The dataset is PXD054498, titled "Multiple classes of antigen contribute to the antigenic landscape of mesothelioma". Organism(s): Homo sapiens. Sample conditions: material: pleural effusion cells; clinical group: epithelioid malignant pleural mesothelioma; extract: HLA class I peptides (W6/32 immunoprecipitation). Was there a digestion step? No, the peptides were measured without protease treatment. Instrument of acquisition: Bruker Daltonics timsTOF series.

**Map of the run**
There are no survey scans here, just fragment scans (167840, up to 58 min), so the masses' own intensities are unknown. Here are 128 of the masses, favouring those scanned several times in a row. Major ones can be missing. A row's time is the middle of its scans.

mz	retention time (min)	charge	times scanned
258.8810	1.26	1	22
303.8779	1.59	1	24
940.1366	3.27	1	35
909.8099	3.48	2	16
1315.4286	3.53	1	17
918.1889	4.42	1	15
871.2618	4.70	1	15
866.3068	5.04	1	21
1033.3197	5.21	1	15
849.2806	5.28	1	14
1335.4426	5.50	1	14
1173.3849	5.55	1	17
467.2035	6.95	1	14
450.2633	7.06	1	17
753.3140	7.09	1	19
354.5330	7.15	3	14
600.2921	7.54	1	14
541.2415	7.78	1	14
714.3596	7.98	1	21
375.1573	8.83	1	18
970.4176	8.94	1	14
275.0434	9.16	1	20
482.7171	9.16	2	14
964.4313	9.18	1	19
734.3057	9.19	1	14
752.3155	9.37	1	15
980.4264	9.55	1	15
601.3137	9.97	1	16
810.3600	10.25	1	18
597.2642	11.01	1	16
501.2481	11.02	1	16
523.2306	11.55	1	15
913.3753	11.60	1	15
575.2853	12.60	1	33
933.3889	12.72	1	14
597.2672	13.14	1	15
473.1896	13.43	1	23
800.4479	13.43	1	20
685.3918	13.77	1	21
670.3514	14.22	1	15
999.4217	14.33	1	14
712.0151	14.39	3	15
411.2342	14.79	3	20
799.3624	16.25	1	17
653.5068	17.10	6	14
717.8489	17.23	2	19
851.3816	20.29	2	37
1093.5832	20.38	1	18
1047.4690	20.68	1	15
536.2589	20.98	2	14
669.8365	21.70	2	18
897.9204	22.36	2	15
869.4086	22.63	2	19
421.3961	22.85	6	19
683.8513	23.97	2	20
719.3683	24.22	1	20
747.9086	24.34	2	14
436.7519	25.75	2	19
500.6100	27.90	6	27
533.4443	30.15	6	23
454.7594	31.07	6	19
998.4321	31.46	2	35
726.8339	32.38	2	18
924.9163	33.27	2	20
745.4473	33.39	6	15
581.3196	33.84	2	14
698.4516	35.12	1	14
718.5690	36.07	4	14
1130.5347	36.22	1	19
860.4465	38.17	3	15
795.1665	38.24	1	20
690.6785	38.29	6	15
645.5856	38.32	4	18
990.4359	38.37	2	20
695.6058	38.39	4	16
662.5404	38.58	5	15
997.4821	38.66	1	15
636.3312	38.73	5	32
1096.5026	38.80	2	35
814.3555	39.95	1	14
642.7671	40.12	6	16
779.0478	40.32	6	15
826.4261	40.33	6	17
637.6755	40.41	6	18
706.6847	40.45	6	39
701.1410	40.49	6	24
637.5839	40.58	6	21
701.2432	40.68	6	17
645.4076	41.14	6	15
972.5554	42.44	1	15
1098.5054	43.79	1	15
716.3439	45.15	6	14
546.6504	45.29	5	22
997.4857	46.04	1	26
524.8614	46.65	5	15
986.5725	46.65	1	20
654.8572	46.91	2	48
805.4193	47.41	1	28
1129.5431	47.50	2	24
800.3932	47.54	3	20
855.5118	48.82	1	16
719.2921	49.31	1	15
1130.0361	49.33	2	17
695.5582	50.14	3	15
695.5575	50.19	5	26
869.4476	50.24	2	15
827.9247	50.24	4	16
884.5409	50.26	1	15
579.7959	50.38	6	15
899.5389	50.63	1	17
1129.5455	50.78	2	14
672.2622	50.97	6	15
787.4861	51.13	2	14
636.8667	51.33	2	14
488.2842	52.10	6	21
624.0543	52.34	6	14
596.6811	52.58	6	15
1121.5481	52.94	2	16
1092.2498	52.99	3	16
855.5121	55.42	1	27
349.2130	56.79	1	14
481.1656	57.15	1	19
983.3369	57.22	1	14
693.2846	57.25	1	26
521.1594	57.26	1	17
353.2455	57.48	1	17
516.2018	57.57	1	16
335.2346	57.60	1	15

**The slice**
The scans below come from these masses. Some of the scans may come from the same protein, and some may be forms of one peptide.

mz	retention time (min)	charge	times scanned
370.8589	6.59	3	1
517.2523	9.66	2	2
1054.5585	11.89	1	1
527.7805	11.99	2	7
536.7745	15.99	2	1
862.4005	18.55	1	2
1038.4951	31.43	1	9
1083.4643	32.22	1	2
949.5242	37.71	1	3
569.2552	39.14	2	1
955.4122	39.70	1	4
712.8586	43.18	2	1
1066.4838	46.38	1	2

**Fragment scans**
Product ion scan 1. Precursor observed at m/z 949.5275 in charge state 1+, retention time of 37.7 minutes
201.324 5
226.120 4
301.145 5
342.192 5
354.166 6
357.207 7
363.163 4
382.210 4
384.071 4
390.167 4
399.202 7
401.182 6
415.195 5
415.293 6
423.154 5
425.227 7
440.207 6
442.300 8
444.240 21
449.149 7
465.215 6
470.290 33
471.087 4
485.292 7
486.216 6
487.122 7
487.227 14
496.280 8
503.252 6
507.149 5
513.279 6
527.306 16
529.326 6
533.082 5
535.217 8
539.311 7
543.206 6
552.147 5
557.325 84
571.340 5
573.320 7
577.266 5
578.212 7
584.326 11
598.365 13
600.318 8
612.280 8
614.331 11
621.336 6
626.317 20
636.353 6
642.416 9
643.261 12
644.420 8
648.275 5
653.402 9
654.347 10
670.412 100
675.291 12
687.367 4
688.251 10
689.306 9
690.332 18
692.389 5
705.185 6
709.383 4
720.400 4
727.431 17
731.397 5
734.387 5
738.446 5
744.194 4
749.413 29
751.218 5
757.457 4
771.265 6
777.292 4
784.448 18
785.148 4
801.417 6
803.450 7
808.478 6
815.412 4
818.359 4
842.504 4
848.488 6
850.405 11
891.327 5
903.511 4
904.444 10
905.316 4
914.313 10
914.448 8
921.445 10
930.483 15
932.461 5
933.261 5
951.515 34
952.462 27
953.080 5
Best match: TVKDLIGGF
ID confidence: 0.80
Not ruled out: SLLKDLNF 0.10; TVKDLIGFG 0.05
Interpreted peaks, assuming the first: {"internal KDL": 357.207, "b4": 444.240, "internal KDLI": 470.290, "a5": 529.326, "b5-18": 539.311, "b5": 557.325, "y6": 621.336, "a6": 642.416, "b6": 670.412, "b7": 727.431, "y7-18": 731.397, "y7": 749.413, "b8": 784.448, "y8": 848.488}

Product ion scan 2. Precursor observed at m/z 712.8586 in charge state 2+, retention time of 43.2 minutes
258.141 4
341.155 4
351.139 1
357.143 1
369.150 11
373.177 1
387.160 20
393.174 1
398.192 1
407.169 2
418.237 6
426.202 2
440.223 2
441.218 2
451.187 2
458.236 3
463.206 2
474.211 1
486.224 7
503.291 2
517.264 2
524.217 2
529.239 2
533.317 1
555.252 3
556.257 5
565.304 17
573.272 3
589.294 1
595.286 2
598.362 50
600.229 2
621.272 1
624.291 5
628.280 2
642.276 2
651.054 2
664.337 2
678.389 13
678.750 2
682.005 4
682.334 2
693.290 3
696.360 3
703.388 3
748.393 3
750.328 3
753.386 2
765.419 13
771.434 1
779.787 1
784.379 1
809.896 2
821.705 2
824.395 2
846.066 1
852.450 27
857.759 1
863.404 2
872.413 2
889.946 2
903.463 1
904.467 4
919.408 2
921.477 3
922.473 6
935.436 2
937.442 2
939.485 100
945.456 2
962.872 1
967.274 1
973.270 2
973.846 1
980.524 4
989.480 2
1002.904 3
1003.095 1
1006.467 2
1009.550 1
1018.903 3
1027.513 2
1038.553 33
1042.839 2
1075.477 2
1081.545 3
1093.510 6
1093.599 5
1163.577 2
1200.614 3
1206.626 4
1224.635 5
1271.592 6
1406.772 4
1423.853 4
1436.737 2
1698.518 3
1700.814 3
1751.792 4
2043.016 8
Best match: EAWVSSSLFGVSR
ID confidence: 0.99
Interpreted peaks: {"b3-18": 369.150, "b3": 387.160, "y4": 418.237, "a4": 458.236, "b4": 486.224, "b5-18": 555.252, "y5": 565.304, "b5": 573.272, "b6-18": 642.276, "y6": 678.389, "y7-17": 748.393, "y7": 765.419, "y8": 852.450, "y9-18": 921.477, "y9": 939.485, "b9-18": 989.480, "y10": 1038.553, "b11": 1163.577, "y11-18": 1206.626, "y11": 1224.635}

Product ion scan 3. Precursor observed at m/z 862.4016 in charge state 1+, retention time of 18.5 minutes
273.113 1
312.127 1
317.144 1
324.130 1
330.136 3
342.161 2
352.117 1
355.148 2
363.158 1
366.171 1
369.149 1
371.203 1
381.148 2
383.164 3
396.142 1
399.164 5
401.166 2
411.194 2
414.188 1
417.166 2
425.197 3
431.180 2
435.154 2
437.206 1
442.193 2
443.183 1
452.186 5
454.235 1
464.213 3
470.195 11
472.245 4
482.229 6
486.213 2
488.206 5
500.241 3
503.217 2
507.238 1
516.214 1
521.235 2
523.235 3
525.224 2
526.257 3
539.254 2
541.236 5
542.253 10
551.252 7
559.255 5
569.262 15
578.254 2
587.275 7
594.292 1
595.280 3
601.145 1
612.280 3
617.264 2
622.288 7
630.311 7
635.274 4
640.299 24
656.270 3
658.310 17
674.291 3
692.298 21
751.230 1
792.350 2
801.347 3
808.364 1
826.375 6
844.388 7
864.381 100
Best match: AVGGGGTSAW
ID confidence: 0.99
Interpreted peaks: {"internal GGGT": 273.113, "internal GTSA": 317.144, "y3": 363.158, "y4": 464.213, "a7": 472.245, "b7-18": 482.229, "b7": 500.241, "y5-18": 503.217, "y5": 521.235, "b8-18": 569.262, "y6": 578.254, "b8": 587.275, "y7-18": 617.264, "a9": 630.311, "y7": 635.274, "b9-18": 640.299, "b9": 658.310, "y8-18": 674.291, "y8": 692.298, "precursor-18": 844.388}

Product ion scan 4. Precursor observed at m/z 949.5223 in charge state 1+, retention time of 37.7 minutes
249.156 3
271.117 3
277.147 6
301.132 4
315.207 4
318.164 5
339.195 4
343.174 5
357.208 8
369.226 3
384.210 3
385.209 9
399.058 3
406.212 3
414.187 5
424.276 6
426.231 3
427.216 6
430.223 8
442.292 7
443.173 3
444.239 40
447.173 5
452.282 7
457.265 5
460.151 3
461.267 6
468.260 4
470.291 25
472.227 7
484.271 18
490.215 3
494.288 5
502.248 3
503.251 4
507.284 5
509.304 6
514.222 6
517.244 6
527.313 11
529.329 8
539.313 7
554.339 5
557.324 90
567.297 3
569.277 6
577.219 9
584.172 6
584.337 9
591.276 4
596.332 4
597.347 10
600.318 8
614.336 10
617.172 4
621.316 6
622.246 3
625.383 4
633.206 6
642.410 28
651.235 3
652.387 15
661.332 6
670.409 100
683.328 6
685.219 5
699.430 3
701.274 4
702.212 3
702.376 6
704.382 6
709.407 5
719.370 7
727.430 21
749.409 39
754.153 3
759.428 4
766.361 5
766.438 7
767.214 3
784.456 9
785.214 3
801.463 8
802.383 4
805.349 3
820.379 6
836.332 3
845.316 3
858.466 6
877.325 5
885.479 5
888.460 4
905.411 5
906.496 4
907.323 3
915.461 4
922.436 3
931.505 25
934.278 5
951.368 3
Best match: TVKDLIGGF
ID confidence: 0.95
Not ruled out: TVKDLIGFG 0.05
Interpreted peaks, assuming the first: {"internal KDL": 357.208, "b4-18": 426.231, "b4-17": 427.216, "b4": 444.239, "internal KDLI": 470.291, "a5": 529.329, "b5-18": 539.313, "b5": 557.324, "y6": 621.316, "a6": 642.410, "b6-18": 652.387, "b6": 670.409, "a7": 699.430, "b7-18": 709.407, "b7": 727.430, "y7": 749.409, "b8-18": 766.438, "b8": 784.456, "precursor-18": 931.505}

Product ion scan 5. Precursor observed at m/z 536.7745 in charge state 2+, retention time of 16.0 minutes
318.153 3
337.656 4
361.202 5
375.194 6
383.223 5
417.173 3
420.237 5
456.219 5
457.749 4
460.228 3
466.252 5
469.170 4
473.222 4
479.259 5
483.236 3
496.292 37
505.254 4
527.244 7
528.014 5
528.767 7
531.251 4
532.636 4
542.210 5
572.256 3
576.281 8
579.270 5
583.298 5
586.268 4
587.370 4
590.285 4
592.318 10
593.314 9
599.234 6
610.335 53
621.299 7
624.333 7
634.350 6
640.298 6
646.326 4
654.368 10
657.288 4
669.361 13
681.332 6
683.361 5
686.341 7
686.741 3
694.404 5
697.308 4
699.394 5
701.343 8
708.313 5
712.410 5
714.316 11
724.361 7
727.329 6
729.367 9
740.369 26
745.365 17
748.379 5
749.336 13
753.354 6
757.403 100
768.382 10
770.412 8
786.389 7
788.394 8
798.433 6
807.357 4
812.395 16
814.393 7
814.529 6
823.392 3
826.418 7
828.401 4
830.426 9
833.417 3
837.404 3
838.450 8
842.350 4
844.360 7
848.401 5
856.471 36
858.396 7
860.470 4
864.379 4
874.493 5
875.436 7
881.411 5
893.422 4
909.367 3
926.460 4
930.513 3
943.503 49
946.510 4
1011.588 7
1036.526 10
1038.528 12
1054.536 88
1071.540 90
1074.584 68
Best match: ESVFNHAIR
ID confidence: 0.90
Interpreted peaks: {"y4": 496.292, "y5-17": 593.314, "y5": 610.335, "b6": 714.316, "y6-17": 740.369, "y6": 757.403, "y7": 856.471, "b8-17": 881.411, "y8": 943.503}

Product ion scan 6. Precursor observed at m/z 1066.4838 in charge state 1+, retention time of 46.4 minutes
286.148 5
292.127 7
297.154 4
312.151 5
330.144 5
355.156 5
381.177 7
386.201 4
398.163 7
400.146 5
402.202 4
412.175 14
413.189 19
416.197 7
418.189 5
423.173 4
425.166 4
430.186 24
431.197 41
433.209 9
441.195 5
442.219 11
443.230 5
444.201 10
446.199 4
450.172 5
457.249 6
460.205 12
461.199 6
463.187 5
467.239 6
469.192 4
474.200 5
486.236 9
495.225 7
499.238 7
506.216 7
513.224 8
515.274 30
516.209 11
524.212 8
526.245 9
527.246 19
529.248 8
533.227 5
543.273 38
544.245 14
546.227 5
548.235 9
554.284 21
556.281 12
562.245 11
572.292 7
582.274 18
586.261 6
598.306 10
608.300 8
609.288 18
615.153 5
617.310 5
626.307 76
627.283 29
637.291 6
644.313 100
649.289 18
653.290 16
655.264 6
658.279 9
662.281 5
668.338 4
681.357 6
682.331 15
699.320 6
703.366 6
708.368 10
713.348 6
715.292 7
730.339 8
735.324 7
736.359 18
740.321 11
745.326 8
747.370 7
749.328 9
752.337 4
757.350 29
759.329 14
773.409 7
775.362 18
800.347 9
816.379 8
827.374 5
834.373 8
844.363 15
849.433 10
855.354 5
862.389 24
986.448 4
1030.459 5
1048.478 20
Best match: NVTDLTMSW
ID confidence: 0.99
Interpreted peaks: {"y2": 292.127, "b4-18": 412.175, "y3": 423.173, "b4": 430.186, "internal LTMS": 433.209, "internal DLTM": 461.199, "y4-18": 506.216, "a5": 515.274, "y4": 524.212, "b5-17": 526.245, "b5": 543.273, "b6-18": 626.307, "b6-17": 627.283, "y5": 637.291, "b6": 644.313, "a7": 747.370, "y6": 752.337, "b7-18": 757.350, "b7": 775.362, "b8-18": 844.363, "b8": 862.389, "precursor-18": 1048.478}

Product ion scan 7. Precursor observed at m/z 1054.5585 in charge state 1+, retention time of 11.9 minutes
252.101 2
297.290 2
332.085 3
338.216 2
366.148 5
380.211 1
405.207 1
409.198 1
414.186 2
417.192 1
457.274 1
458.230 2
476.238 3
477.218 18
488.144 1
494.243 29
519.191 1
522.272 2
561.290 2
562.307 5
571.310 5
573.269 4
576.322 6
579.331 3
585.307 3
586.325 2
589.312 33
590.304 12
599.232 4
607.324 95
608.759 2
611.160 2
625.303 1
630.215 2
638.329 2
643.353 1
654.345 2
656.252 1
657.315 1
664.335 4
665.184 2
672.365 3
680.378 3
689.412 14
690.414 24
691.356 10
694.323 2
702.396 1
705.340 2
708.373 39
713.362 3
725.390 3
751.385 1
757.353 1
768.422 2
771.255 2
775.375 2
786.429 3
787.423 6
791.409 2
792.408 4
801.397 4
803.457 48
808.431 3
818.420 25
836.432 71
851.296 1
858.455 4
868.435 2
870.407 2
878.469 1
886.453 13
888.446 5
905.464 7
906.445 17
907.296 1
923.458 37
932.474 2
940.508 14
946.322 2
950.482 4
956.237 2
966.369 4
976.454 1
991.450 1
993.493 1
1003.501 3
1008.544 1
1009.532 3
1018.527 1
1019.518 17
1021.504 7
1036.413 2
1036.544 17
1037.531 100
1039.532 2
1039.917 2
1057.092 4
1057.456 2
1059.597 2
Best match: NHNKITQSL
ID confidence: 0.99
Interpreted peaks: {"b2": 252.101, "b3": 366.148, "internal NKIT": 457.274, "b4-18": 476.238, "b4-17": 477.218, "b4": 494.243, "a5": 579.331, "b5-18": 589.312, "b5-17": 590.304, "b5": 607.324, "a6": 680.378, "y6": 689.412, "b6-17": 691.356, "b6": 708.373, "y7-17": 786.429, "y7": 803.457, "a7": 808.431, "b7-18": 818.420, "b7": 836.432, "b8-18": 905.464, "b8-17": 906.445, "b8": 923.458, "y8": 940.508, "precursor-18": 1036.544, "precursor-17": 1037.531}

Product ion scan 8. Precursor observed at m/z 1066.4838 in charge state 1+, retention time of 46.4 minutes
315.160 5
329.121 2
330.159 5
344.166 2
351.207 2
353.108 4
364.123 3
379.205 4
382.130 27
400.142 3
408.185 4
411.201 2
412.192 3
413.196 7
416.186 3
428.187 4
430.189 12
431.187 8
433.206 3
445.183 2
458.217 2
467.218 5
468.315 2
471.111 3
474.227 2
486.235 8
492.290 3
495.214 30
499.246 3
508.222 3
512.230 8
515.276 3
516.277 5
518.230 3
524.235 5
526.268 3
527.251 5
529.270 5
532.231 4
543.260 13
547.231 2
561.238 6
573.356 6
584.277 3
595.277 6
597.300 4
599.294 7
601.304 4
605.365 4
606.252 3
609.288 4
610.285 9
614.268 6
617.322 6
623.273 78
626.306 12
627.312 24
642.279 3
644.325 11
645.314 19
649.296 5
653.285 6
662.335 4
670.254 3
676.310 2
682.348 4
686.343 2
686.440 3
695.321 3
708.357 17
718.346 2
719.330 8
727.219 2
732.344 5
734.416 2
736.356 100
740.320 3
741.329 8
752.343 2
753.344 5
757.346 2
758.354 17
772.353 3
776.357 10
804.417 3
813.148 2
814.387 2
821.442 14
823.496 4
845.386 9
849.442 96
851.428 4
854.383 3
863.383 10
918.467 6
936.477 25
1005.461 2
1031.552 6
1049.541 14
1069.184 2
The same precursor as scan 6 and at about the same time. The peaks in common include scan 6's b4, b5, b6 and y6.
Best match: NVTDLTMSW
ID confidence: 0.90
Interpreted peaks: {"b3": 315.160, "b4-18": 412.192, "b4": 430.189, "a5": 515.276, "y4": 524.235, "b5-17": 526.268, "b5": 543.260, "b6-18": 626.306, "b6-17": 627.312, "b6": 644.325, "y6": 752.343, "b7-18": 757.346, "b7-17": 758.354, "b8-17": 845.386}

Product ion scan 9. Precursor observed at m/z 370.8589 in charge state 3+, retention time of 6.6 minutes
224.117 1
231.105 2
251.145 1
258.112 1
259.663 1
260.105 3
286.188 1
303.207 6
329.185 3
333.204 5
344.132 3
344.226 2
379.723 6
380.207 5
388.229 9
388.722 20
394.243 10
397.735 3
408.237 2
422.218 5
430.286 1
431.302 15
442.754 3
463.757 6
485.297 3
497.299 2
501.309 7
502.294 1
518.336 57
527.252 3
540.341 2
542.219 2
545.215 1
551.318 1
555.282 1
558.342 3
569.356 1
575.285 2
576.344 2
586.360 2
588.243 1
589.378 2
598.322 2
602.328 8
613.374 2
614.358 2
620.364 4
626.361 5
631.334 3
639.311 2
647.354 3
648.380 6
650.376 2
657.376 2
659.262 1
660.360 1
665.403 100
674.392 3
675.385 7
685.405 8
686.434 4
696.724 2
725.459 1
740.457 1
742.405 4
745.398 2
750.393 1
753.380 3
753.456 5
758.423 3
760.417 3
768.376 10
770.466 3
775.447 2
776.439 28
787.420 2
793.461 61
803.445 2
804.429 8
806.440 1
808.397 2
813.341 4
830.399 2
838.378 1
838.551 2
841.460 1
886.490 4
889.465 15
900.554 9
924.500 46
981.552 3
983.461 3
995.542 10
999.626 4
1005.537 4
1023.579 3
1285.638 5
Best match: DAMQFSKKR
ID confidence: 0.99
Interpreted peaks: {"internal MQ": 260.105, "y2-17": 286.188, "y2": 303.207, "y5^2+": 333.204, "internal SKK": 344.226, "y6-18^2+": 388.229, "y6-17^2+": 388.722, "y3": 431.302, "y4-17": 501.309, "y4": 518.336, "y5-17": 648.380, "y5": 665.403, "y6-18": 775.447, "y6-17": 776.439, "y6": 793.461, "y7": 924.500, "y8": 995.542}

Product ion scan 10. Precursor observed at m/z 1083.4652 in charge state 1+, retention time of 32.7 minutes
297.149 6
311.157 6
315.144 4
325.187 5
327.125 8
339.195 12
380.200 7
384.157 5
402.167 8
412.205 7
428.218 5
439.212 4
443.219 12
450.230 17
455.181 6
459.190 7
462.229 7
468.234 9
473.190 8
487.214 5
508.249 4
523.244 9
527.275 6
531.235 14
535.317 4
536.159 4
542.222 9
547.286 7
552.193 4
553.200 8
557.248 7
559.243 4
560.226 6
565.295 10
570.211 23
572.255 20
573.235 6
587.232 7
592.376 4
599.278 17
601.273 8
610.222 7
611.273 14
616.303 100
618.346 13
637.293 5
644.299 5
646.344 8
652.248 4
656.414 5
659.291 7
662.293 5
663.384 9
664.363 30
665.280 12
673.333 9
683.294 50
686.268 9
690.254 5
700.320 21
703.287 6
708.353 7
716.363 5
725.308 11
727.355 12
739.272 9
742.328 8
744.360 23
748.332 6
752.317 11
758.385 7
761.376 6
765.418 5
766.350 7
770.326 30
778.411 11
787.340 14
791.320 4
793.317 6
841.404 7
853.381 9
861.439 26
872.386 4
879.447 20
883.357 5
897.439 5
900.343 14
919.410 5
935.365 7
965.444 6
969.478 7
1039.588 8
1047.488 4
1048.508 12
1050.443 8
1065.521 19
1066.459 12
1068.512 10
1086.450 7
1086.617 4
Best match: QESQNLSMF
ID confidence: 0.99
Interpreted peaks: {"y3": 384.157, "b4-18": 455.181, "b4": 473.190, "a5": 559.243, "b5-17": 570.211, "b5": 587.232, "y5": 611.273, "b6-17": 683.294, "b6": 700.320, "b7-17": 770.326, "b7": 787.340}

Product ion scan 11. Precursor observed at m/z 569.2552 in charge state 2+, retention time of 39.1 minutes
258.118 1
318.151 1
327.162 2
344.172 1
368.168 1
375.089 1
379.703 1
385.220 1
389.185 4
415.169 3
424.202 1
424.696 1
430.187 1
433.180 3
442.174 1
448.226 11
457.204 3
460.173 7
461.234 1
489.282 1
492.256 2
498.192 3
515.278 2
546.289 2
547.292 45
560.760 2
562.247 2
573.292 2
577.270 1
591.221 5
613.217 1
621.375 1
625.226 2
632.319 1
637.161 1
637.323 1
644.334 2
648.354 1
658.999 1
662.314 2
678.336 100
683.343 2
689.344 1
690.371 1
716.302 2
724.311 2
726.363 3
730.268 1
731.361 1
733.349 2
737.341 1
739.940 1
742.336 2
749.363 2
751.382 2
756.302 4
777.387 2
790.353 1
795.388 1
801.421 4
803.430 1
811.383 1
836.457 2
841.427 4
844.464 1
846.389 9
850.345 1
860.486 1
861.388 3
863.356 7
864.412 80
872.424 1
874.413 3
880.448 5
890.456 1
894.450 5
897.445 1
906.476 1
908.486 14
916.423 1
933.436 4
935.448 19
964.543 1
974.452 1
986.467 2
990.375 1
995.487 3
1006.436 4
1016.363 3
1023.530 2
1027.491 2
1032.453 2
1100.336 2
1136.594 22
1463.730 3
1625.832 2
Best match: DSAWMVRSW
ID confidence: 0.99
Interpreted peaks: {"internal AW": 258.118, "y6-17^2+": 424.202, "b4-18": 442.174, "y3": 448.226, "b4": 460.173, "y4": 547.292, "internal WMVR": 573.292, "b5": 591.221, "y5": 678.336, "b7": 846.389, "y6": 864.412, "b8": 933.436, "y7": 935.448}

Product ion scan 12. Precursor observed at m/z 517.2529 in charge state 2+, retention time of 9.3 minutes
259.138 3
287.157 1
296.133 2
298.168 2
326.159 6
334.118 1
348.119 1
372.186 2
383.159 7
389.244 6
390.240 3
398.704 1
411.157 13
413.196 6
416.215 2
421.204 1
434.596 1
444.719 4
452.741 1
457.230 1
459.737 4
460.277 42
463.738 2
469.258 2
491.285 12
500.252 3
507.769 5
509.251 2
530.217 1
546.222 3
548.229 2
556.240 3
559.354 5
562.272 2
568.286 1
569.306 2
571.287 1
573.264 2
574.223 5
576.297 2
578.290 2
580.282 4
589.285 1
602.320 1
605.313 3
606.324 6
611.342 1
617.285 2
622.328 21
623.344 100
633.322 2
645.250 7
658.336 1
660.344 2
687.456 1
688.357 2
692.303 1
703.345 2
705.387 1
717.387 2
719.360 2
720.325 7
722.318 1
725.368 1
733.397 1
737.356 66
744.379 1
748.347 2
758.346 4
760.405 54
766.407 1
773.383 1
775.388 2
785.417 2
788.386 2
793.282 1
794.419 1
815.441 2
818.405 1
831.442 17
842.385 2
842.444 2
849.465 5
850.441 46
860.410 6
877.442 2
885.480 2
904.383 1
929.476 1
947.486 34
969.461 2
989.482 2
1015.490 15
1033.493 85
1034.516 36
Best match: DSAHYALTR
ID confidence: 0.99
Interpreted peaks: {"y2-17": 259.138, "internal SAH": 296.133, "y6-17^2+": 372.186, "a4": 383.159, "y3": 389.244, "b4": 411.157, "y7^2+": 416.215, "b8-18^2+": 421.204, "y8^2+": 459.737, "y4": 460.277, "a5": 546.222, "b5": 574.223, "y5-18": 605.313, "y5-17": 606.324, "y5": 623.344, "b6": 645.250, "b7": 758.346, "y6": 760.405, "y7": 831.442, "precursor": 1033.493}
Looks chimeric with: SPIDMTSKR, 2+, precursor 517.76. Ions: b3 298.168, y3 390.240, b4 413.196, y4 491.285, y5 622.328, y6 737.356, y7 850.441, b8 860.410, y8 947.486

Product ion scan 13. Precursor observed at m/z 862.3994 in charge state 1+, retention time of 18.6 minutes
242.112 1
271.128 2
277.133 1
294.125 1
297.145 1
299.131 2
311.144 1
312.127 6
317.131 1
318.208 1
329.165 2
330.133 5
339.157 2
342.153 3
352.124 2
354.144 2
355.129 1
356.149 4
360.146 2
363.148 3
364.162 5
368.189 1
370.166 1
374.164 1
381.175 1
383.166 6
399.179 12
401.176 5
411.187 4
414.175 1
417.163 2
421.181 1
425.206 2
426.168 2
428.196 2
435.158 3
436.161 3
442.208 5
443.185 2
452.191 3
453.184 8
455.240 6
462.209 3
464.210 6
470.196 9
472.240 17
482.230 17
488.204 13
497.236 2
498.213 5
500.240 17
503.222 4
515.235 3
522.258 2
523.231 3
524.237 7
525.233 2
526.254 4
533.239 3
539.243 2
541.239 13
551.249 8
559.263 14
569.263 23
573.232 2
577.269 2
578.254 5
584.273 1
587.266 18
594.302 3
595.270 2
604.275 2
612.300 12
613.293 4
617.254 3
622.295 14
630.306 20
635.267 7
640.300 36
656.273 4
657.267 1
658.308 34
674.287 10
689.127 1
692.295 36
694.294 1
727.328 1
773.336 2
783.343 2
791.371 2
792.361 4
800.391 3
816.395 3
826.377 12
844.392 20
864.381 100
Same precursor as scan 3 and at about the same time. The peaks in common include that scan's b7, b8, b9, y4, y6, y7 and y8.
Best match: AVGGGGTSAW
ID confidence: 0.99
Interpreted peaks: {"b6-18": 381.175, "y4": 464.210, "a7": 472.240, "b7-18": 482.230, "b7": 500.240, "y5-18": 503.222, "b8-18": 569.263, "y6": 578.254, "b8": 587.266, "y7-18": 617.254, "a9": 630.306, "y7": 635.267, "b9-18": 640.300, "b9": 658.308, "y8-18": 674.287, "y8": 692.295, "y9-18": 773.336, "y9": 791.371, "precursor-18": 844.392}

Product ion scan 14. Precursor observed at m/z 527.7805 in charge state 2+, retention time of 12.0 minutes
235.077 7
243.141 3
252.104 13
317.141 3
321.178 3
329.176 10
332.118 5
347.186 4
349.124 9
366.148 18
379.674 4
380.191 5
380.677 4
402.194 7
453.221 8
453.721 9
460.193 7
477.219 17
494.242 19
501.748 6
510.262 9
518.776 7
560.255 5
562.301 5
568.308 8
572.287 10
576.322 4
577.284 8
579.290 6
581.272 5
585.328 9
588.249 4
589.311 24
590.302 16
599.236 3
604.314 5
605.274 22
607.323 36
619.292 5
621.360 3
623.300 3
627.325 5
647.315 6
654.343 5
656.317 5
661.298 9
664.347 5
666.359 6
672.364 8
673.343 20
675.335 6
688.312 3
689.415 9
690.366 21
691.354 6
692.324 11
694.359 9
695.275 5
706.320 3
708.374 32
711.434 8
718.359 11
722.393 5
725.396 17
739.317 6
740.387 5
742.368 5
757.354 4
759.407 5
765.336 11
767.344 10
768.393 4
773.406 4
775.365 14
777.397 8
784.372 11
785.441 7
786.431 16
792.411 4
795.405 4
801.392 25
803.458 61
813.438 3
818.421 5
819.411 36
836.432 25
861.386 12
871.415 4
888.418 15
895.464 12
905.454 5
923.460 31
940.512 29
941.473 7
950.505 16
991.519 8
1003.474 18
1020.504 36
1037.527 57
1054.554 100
Same neutral mass as scan 7, in a different charge state and at about the same time. Recurring here: scan 7's b4, b5, b6, b7, b8, y6, y7 and y8.
Best match: NHNKITQSL
ID confidence: 0.99
Interpreted peaks: {"b2-17": 235.077, "internal NK": 243.141, "b2": 252.104, "internal TQS": 317.141, "y3-18": 329.176, "y3": 347.186, "b3-17": 349.124, "b3": 366.148, "b8-18^2+": 453.221, "b8-17^2+": 453.721, "b4-17": 477.219, "b4": 494.242, "precursor-18^2+": 518.776, "b5-18": 589.311, "b5-17": 590.302, "b5": 607.323, "y6": 689.415, "b6-18": 690.366, "b6-17": 691.354, "b6": 708.374, "y7-18": 785.441, "y7-17": 786.431, "y7": 803.458, "b7-18": 818.421, "b7-17": 819.411, "b7": 836.432, "a8": 895.464, "b8-18": 905.454, "b8": 923.460, "y8": 940.512, "precursor": 1054.554}

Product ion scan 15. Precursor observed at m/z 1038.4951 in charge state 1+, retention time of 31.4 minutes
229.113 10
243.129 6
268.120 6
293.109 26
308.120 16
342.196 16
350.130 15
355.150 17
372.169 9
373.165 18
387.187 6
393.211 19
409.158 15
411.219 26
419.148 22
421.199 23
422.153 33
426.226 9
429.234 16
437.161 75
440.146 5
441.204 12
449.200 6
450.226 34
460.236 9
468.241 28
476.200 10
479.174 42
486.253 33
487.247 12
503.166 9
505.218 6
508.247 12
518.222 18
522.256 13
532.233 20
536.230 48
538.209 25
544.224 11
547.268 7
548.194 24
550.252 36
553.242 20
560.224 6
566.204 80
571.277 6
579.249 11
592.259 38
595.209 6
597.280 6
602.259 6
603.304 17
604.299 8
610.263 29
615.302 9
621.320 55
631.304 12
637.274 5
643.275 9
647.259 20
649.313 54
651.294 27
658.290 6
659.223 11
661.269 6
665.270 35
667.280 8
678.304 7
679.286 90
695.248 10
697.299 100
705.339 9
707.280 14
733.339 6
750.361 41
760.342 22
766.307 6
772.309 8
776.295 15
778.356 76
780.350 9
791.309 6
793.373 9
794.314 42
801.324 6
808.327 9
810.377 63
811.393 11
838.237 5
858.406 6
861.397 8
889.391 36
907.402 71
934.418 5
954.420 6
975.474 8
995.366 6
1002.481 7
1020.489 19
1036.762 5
Best match: EVISGYEEL
ID confidence: 0.99
Interpreted peaks: {"b2": 229.113, "y2-18": 243.129, "internal SGY": 308.120, "b3": 342.196, "internal GYE": 350.130, "y3-18": 372.169, "b4-18": 411.219, "internal ISGY": 421.199, "internal YEE": 422.153, "b4": 429.234, "internal SGYE": 437.161, "b5-18": 468.241, "internal GYEE": 479.174, "b5": 486.253, "y4": 553.242, "y5-18": 592.259, "y5": 610.263, "a6": 621.320, "b6-18": 631.304, "b6": 649.313, "y6-18": 679.286, "y6": 697.299, "a7": 750.361, "b7-18": 760.342, "b7": 778.356, "y7": 810.377, "y7 isotope": 811.393, "b8-18": 889.391, "b8": 907.402, "precursor-18": 1020.489}

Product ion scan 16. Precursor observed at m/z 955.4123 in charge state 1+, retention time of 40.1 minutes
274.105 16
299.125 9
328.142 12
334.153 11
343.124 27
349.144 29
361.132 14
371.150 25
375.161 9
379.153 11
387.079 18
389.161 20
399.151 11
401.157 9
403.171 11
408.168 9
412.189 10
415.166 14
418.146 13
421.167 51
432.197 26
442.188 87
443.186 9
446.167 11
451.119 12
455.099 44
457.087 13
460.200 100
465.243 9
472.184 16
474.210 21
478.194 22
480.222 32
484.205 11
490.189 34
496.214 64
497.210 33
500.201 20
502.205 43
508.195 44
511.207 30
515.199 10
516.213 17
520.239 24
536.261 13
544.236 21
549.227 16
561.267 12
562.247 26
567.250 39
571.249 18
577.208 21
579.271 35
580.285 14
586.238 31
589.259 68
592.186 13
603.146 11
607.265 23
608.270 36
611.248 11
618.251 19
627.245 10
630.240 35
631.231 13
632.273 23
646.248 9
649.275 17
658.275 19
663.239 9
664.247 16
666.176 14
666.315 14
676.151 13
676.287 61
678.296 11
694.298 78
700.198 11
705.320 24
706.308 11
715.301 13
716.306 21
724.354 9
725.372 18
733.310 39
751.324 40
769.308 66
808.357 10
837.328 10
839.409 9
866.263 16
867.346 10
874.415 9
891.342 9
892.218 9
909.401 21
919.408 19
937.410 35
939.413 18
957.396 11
Best match: SVSDAFSGW
ID confidence: 0.99
Interpreted peaks: {"internal SDA": 274.105, "y3": 349.144, "b4-18": 371.150, "b4": 389.161, "internal SDAF": 421.167, "b5-18": 442.188, "b5-18 isotope": 443.186, "b5": 460.200, "y4": 496.214, "y4 isotope": 497.210, "y5": 567.250, "a6": 579.271, "b6-18": 589.259, "b6": 607.265, "b7-18": 676.287, "b7": 694.298, "b8-18": 733.310, "b8": 751.324, "y7": 769.308}

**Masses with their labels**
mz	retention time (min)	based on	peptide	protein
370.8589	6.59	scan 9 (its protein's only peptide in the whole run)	DAMQFSKKR	ZNF281 (rests on one peptide)
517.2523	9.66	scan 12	DSAHYALTR	CYFIP1
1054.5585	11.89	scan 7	NHNKITQSL	CYFIP1
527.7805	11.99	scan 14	NHNKITQSL	CYFIP1
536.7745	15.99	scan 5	ESVFNHAIR	CYFIP1
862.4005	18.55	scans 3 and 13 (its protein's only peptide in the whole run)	AVGGGGTSAW	ZC3HAV1L (rests on one peptide)
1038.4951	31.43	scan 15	EVISGYEEL	CYFIP1
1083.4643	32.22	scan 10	QESQNLSMF	CYFIP1 (or a close relative)
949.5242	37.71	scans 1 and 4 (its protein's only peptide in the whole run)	TVKDLIGGF	ASB7 (rests on one peptide)
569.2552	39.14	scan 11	DSAWMVRSW	MICAL3
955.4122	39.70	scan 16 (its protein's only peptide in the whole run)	SVSDAFSGW	CLCN5 (rests on one peptide)
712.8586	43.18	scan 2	EAWVSSSLFGVSR	PRELID1
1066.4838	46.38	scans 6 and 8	NVTDLTMSW	MICAL3

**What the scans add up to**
- Scans 5, 7, 10, 12, 14 and 15: 5 peptides of Cytoplasmic FMR1-interacting protein 1 (CYFIP1, Q7L576). These scans cover residues 205-213, 216-224, 229-237, 469-477 and 673-681 of its 1253 residues. 1 of the peptides could also come from a close relative.
- Scans 6, 8 and 11: 2 peptides of [F-actin]-monooxygenase MICAL3 (MICAL3, Q7RTP6). These scans cover residues 420-428 and 539-547 of its 2002 residues.